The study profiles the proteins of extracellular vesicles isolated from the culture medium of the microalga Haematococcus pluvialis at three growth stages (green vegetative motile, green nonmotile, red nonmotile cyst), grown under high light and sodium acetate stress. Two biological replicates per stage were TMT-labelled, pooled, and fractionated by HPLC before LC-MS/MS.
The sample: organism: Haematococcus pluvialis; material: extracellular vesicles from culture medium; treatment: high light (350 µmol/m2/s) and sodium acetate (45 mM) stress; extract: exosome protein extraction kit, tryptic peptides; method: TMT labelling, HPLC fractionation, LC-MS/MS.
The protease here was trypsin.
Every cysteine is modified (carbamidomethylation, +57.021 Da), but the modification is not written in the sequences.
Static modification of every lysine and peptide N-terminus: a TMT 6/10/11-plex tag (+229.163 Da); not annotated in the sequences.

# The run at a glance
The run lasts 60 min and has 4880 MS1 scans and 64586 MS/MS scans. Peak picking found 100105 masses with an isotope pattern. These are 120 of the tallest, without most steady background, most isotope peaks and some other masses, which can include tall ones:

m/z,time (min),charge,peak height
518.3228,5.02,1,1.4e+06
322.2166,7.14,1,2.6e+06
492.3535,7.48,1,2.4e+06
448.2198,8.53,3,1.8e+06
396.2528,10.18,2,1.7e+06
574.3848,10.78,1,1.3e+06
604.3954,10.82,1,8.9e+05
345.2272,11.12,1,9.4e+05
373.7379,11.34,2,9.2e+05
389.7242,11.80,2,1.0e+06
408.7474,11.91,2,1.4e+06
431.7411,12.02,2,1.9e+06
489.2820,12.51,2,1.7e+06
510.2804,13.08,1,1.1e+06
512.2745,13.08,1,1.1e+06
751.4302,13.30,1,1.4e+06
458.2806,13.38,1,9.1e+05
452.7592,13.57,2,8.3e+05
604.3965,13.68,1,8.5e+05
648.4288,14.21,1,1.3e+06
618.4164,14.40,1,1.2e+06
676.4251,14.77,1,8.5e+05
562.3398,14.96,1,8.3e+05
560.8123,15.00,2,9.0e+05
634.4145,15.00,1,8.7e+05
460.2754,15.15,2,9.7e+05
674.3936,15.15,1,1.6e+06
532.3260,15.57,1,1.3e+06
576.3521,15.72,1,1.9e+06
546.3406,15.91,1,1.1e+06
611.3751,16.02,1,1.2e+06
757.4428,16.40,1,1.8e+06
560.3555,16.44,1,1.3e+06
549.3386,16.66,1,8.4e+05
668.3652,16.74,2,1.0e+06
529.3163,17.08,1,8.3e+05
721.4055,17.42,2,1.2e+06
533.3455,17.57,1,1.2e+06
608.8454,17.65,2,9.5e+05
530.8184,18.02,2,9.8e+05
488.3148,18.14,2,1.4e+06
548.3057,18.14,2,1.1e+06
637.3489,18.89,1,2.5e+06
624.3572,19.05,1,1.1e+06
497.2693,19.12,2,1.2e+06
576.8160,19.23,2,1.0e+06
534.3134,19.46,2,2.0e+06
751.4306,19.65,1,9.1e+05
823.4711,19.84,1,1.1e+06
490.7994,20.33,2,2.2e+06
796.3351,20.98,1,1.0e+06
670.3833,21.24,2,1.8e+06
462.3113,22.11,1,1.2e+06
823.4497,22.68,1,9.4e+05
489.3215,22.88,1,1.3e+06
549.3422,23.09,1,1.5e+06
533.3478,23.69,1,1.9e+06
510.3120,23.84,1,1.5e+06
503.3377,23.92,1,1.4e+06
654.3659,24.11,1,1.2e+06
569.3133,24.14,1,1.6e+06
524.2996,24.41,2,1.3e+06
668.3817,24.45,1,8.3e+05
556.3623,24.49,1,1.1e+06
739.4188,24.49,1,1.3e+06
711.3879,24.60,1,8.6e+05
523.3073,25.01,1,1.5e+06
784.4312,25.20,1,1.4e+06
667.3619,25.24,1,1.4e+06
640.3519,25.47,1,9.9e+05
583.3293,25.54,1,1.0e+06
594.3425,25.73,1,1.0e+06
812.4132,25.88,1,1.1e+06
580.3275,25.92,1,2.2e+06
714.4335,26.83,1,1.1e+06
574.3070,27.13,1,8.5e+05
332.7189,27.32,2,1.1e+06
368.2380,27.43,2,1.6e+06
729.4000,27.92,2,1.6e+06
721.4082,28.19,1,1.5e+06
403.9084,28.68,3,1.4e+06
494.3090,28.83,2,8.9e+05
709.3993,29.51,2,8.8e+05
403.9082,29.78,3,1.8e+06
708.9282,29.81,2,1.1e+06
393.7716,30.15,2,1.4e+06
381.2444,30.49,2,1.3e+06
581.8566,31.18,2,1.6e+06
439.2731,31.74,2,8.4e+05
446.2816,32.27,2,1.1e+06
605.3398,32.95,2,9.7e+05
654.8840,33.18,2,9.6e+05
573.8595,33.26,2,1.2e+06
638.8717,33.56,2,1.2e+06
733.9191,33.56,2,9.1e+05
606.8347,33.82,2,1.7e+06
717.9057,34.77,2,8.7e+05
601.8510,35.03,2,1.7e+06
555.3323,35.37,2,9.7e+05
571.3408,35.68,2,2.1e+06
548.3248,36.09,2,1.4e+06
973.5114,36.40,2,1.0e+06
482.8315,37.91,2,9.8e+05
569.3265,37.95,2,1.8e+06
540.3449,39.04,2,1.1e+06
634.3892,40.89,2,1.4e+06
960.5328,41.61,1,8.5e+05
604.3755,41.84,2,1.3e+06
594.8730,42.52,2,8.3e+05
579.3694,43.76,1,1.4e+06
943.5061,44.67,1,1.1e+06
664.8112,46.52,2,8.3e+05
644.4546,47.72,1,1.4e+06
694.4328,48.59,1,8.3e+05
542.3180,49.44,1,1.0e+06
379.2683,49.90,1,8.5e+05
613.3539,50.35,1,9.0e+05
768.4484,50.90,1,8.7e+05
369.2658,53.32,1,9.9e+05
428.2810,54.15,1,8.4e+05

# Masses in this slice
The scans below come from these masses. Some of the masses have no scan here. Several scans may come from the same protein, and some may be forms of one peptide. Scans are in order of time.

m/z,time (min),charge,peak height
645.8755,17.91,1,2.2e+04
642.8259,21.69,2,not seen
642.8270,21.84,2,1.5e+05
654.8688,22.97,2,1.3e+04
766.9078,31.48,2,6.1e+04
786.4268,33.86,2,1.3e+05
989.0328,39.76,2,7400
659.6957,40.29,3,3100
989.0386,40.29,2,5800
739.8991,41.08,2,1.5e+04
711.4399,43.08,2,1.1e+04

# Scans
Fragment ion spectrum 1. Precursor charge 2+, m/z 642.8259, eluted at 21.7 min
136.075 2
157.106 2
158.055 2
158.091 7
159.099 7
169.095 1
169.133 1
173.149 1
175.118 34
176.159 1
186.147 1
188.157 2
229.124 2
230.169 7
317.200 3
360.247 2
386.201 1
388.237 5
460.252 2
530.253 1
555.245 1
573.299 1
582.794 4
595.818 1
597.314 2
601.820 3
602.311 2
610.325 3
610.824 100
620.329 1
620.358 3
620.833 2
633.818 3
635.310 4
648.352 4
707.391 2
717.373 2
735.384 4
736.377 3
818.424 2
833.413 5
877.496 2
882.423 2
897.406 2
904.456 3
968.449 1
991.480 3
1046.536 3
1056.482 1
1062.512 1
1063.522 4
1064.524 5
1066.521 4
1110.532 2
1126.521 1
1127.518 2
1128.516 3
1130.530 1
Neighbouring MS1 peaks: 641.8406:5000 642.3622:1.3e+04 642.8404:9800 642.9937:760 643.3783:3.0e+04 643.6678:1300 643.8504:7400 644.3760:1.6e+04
Top hit: SAPYSM(ox)IDR (99%)
Assigned peaks: 610.824 (precursor-64^2); 175.118 (y1); 158.091 (y1-17); 230.169 (intact tag); 388.237 (b2); 833.413 (y7-64); 735.384 (b5); 648.352 (b4); 1046.536 (b8-64); 633.818 (precursor-18^2); 620.358 (a4); 317.200 (b1); 707.391 (a5); 717.373 (b5-18); 818.424 (b6-64); 897.406 (y7); 1110.532 (b8); 136.075 (Imm-Y); 360.247 (a2); 157.106 (y1-18); 882.423 (b6); 386.201 (y3-17); 573.299 (y5-64); 968.449 (y8)

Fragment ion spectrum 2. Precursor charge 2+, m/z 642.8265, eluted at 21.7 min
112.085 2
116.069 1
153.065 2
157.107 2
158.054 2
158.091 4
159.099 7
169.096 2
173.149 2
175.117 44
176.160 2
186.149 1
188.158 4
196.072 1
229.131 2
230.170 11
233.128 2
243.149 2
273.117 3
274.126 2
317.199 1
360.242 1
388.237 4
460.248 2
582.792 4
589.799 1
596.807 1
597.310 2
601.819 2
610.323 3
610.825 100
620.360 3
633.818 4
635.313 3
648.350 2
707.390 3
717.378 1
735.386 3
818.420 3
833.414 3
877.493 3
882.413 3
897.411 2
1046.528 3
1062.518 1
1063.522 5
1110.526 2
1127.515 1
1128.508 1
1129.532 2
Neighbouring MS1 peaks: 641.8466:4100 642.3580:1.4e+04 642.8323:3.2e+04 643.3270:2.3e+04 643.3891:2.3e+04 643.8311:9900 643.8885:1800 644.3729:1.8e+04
The same precursor as scan 1 and at about the same time. Shared peaks include scan 1's b1, b2, b4, b5, b6, b8, y1 and y7.
Top hit: SAPYSM(ox)IDR (99%)
Assigned peaks: 610.825 (precursor-64^2); 175.117 (y1); 230.170 (intact tag); 158.091 (y1-17); 633.818 (precursor-18^2); 388.237 (b2); 833.414 (y7-64); 882.413 (b6); 735.386 (b5); 620.360 (a4); 707.390 (a5); 273.117 (y2-17); 818.420 (b6-64); 1046.528 (b8-64); 897.411 (y7); 1110.526 (b8); 157.107 (y1-18); 648.350 (b4); 112.085 (Imm-R-17); 360.242 (a2); 717.378 (b5-18); 317.199 (b1)

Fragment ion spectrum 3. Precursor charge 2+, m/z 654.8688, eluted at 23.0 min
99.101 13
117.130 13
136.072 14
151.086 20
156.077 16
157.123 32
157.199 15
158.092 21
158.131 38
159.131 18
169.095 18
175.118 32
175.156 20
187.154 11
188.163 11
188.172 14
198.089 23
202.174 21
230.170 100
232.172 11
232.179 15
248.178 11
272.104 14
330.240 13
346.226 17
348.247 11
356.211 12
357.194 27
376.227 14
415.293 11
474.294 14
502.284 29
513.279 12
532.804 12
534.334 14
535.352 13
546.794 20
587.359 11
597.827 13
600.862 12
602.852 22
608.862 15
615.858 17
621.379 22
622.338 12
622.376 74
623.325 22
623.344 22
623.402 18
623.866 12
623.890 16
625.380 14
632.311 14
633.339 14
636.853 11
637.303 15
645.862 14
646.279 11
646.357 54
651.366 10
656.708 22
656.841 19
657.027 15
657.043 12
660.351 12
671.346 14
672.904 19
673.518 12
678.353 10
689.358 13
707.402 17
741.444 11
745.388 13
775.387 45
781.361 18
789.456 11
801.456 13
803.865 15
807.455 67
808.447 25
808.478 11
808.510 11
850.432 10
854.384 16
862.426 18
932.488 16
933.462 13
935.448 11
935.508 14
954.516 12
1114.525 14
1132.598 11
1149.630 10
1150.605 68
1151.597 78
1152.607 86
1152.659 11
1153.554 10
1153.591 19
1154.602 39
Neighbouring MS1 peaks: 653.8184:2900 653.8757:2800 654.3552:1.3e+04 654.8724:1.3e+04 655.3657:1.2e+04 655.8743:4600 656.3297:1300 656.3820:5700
Top hit: GSQWSSAK (99%)
Assigned peaks: 230.170 (intact tag); 807.455 (y5); 646.357 (precursor-17^2); 775.387 (b5); 502.284 (b3); 621.379 (y4); 862.426 (b6); 346.226 (a2); 474.294 (a3); 935.508 (y6); 671.346 (b4-17); 534.334 (y3); 645.862 (precursor-18^2); 933.462 (b7); 356.211 (b2-18); 789.456 (y5-18)

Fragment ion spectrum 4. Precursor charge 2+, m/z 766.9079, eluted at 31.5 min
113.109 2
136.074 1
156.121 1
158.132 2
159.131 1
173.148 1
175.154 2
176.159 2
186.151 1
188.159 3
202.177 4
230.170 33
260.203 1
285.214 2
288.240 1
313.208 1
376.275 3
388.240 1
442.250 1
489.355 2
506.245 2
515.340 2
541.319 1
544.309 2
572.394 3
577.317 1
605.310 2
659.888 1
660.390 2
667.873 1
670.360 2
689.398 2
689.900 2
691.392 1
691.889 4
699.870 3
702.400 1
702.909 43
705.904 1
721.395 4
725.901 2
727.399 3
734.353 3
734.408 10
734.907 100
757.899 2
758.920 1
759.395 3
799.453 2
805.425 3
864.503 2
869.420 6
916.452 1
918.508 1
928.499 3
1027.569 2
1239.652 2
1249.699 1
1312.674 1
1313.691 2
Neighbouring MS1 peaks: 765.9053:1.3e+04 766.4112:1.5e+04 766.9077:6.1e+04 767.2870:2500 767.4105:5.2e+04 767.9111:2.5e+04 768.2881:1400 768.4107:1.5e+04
Top hit: M(ox)EVEYM(ox)LK (90%)
Assigned peaks: 734.907 (precursor-64^2); 230.170 (intact tag); 376.275 (y1); 734.353 (b4); 572.394 (y3-64); 928.499 (y5); 757.899 (precursor-18^2); 670.360 (b4-64); 506.245 (b2); 1027.569 (y6); 605.310 (b3); 799.453 (y4); 489.355 (y2); 442.250 (b2-64); 136.074 (Imm-Y); 577.317 (a3); 541.319 (b3-64)

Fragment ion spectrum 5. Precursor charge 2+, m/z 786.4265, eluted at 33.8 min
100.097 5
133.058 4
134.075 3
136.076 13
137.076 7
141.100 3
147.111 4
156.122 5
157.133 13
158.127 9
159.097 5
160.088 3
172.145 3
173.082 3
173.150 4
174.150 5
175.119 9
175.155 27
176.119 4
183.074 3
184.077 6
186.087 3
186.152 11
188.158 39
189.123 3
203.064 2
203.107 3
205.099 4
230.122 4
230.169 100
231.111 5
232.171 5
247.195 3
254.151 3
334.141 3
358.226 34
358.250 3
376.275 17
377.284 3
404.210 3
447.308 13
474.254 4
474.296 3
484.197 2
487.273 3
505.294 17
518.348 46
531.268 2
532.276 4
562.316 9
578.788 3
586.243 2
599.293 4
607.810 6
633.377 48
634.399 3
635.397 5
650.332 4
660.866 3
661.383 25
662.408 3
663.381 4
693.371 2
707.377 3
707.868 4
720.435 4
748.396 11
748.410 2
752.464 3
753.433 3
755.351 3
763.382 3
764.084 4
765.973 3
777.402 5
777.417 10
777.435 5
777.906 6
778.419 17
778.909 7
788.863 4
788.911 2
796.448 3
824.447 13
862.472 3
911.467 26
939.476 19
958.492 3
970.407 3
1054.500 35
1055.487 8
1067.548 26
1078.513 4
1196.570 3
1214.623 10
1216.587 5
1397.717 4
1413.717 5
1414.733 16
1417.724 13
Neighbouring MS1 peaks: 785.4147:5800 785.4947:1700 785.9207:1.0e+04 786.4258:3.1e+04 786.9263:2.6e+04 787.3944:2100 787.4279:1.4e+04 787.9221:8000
Top hit: QFGVYDDAAK (99%)
Assigned peaks: 230.169 (intact tag); 633.377 (y4); 518.348 (y3); 1054.500 (b7); 358.226 (b1); 911.467 (y6); 1067.548 (y8); 661.383 (b4); 939.476 (b6); 505.294 (b2); 376.275 (y1); 824.447 (b5); 136.076 (Imm-Y); 447.308 (y2); 777.417 (precursor-18^2); 1214.623 (y9); 562.316 (b3); 607.810 (y9^2); 777.906 (precursor-17^2); 599.293 (y9-17^2); 1196.570 (b9); 796.448 (a5); 748.410 (y5)

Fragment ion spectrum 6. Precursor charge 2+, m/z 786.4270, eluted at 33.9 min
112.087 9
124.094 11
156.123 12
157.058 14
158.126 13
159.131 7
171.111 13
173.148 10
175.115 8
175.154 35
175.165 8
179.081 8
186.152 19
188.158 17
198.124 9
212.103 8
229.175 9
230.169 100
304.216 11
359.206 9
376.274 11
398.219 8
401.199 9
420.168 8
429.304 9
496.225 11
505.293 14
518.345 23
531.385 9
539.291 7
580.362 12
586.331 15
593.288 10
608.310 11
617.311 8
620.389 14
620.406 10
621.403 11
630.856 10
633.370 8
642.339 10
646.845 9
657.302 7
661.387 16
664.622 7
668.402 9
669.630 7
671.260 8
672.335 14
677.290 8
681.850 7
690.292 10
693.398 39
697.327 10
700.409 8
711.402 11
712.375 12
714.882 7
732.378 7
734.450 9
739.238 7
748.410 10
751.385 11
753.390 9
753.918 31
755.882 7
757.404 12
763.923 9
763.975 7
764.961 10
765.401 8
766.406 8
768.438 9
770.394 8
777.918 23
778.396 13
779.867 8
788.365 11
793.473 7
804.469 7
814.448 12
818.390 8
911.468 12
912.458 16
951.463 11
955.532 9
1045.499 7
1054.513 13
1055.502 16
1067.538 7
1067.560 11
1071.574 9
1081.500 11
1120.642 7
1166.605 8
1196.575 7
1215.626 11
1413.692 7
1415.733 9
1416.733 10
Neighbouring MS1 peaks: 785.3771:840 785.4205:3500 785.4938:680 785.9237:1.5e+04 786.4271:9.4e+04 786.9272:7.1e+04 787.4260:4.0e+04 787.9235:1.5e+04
The same precursor as scan 5 and at about the same time. Recurring here: scan 5's b7, b9, y1, y3, y4, y5, y6 and y8.
Top hit: QFGVYDDAAK (90%)
Assigned peaks: 230.169 (intact tag); 777.918 (precursor-17^2); 518.345 (y3); 661.387 (b4); 505.293 (b2); 1054.513 (b7); 911.468 (y6); 1067.560 (y8); 376.274 (y1); 748.410 (y5); 429.304 (y2-18); 633.370 (y4); 1196.575 (b9)

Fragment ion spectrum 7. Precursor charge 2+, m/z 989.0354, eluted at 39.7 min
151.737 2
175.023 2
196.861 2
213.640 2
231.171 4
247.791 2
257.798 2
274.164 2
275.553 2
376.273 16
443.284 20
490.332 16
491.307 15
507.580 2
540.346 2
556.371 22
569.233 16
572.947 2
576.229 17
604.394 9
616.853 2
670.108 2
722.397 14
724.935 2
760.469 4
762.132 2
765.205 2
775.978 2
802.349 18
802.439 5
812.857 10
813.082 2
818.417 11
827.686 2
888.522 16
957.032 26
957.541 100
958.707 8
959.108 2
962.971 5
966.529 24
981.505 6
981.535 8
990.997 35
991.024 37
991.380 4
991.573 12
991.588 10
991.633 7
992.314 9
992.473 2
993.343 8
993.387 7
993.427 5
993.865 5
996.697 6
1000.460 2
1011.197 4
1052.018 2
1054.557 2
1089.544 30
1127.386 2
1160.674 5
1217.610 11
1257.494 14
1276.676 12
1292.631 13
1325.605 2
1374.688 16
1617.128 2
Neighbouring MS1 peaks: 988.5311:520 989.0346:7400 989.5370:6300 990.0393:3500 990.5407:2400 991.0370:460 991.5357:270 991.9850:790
Top hit: VGGIM(ox)DAAEGAGVLDK (99%)
Assigned peaks: 1089.544 (b9); 556.371 (b4); 443.284 (b3); 376.273 (y1); 888.522 (y7); 491.307 (y2); 1217.610 (b11); 818.417 (b6); 604.394 (y3); 760.469 (y5)

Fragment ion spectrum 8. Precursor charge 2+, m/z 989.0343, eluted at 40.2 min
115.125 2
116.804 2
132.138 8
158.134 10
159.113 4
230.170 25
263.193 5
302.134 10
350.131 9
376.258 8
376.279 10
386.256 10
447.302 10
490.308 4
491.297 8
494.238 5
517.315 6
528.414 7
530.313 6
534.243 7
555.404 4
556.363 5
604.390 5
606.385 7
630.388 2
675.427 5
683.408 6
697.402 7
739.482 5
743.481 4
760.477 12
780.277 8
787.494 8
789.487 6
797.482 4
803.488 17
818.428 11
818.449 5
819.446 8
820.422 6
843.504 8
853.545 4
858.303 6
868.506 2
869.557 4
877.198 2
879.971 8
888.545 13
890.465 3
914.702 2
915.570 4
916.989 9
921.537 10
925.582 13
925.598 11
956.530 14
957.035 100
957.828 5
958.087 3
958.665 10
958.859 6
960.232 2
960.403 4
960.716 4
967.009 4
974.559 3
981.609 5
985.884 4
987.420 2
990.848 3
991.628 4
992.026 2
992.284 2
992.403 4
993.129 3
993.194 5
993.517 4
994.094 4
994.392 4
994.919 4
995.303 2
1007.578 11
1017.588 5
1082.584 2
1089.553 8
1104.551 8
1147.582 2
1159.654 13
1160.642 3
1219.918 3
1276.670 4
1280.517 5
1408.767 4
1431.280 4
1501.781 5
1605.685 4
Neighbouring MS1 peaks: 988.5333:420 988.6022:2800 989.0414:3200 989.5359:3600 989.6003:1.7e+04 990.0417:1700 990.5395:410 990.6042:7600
Same precursor as scan 7. The peaks in common include that scan's b4, b6, b9, y1, y2, y3 and y5.
Top hit: VGGIM(ox)DAAEGAGVLDK (90%)
Assigned peaks: 230.170 (intact tag); 1159.654 (y10); 888.545 (y7); 760.477 (y5); 818.428 (b6); 376.279 (y1); 386.256 (b2); 1089.553 (b9); 491.297 (y2); 1017.588 (y8); 604.390 (y3); 556.363 (b4)

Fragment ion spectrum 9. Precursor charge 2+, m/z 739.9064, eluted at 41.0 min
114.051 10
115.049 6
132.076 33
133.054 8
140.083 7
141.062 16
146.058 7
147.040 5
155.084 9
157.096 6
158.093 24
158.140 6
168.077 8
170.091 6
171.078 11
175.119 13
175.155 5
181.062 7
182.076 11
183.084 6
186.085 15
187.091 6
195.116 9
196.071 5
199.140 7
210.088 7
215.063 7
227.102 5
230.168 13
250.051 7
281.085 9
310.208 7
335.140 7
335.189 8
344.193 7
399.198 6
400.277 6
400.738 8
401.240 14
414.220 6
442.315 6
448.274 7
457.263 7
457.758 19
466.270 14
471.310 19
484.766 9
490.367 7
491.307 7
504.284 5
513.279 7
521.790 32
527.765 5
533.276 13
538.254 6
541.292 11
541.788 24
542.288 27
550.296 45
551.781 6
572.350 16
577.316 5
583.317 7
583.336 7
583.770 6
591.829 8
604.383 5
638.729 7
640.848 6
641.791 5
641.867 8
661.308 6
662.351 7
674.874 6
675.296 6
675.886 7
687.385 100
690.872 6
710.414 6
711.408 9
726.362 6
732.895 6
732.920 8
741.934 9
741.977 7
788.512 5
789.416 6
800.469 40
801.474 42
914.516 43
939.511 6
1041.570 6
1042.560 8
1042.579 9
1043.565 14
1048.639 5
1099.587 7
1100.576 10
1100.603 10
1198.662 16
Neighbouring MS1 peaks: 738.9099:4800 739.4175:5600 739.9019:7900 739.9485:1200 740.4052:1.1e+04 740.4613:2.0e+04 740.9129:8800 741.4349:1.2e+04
Top hit: VAATDLNQGVVY (99%)
Assigned peaks: 687.385 (b5); 914.516 (b7); 801.474 (b6+i); 800.469 (b6); 471.310 (b3); 572.350 (b4); 1198.662 (b10); 230.168 (intact tag); 1042.579 (b8); 1099.587 (b9); 399.198 (internal-NQGV); 400.277 (b2)

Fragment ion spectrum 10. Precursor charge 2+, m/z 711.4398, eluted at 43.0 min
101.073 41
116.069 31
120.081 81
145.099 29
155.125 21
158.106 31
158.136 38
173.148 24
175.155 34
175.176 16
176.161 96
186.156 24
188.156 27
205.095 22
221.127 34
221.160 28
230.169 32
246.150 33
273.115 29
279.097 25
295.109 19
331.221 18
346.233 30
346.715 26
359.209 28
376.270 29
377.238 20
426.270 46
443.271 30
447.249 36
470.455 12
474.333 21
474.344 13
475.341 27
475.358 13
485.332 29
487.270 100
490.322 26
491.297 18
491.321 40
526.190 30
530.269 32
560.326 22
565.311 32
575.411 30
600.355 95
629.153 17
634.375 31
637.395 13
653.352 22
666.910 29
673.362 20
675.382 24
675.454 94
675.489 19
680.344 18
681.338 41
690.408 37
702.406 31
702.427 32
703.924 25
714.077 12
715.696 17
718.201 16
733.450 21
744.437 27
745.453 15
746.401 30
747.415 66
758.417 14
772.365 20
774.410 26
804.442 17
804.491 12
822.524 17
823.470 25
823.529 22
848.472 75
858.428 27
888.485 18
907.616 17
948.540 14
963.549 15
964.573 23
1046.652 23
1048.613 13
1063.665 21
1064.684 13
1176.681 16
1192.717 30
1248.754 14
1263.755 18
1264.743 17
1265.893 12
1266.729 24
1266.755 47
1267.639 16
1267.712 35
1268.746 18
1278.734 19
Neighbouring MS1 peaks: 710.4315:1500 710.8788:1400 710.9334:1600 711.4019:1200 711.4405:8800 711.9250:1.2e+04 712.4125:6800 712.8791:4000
Top hit: EQLFTVVK (99%)
Assigned peaks: 487.270 (b2); 600.355 (b3); 675.454 (y4); 120.081 (Imm-F); 848.472 (b5); 747.415 (b4); 230.169 (intact tag); 702.427 (precursor-18^2); 376.270 (y1); 359.209 (b1); 475.341 (y2); 1046.652 (y7-17); 1063.665 (y7); 331.221 (a1); 822.524 (y5)

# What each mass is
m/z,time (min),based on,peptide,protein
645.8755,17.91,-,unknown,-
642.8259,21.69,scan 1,SAPYSM(ox)IDR,Epimerase domain-containing protein (A0A699ZGG3)
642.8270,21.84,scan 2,SAPYSM(ox)IDR,Epimerase domain-containing protein (A0A699ZGG3)
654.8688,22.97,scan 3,GSQWSSAK,Epimerase domain-containing protein (A0A699ZGG3)
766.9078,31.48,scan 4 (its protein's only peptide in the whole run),M(ox)EVEYM(ox)LK,Flavodoxin-like domain-containing protein (A0A699YPH2) (rests on one peptide)
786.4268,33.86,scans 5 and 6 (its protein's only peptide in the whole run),QFGVYDDAAK,EF-hand domain-containing protein (A0A699Y8D6) (rests on one peptide)
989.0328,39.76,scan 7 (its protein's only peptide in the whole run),VGGIM(ox)DAAEGAGVLDK,Recombinase A (A0A699ZJE8) (rests on one peptide)
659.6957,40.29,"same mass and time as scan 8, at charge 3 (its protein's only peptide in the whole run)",VGGIM(ox)DAAEGAGVLDK,Recombinase A (A0A699ZJE8) (rests on one peptide)
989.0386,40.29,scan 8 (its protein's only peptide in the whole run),VGGIM(ox)DAAEGAGVLDK,Recombinase A (A0A699ZJE8) (rests on one peptide)
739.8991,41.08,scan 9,VAATDLNQGVVY,Epimerase domain-containing protein (A0A699ZGG3)
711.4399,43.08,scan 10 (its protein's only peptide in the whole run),EQLFTVVK,Uncharacterized protein (A0A6A0A2N3) (rests on one peptide)

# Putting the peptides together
- Scans 1, 2, 3 and 9: 3 peptides of Epimerase domain-containing protein (HaLaN_18260, A0A699ZGG3, Haematococcus lacustris). These scans cover residues 47-55, 147-158 and 386-393 of its 835 residues.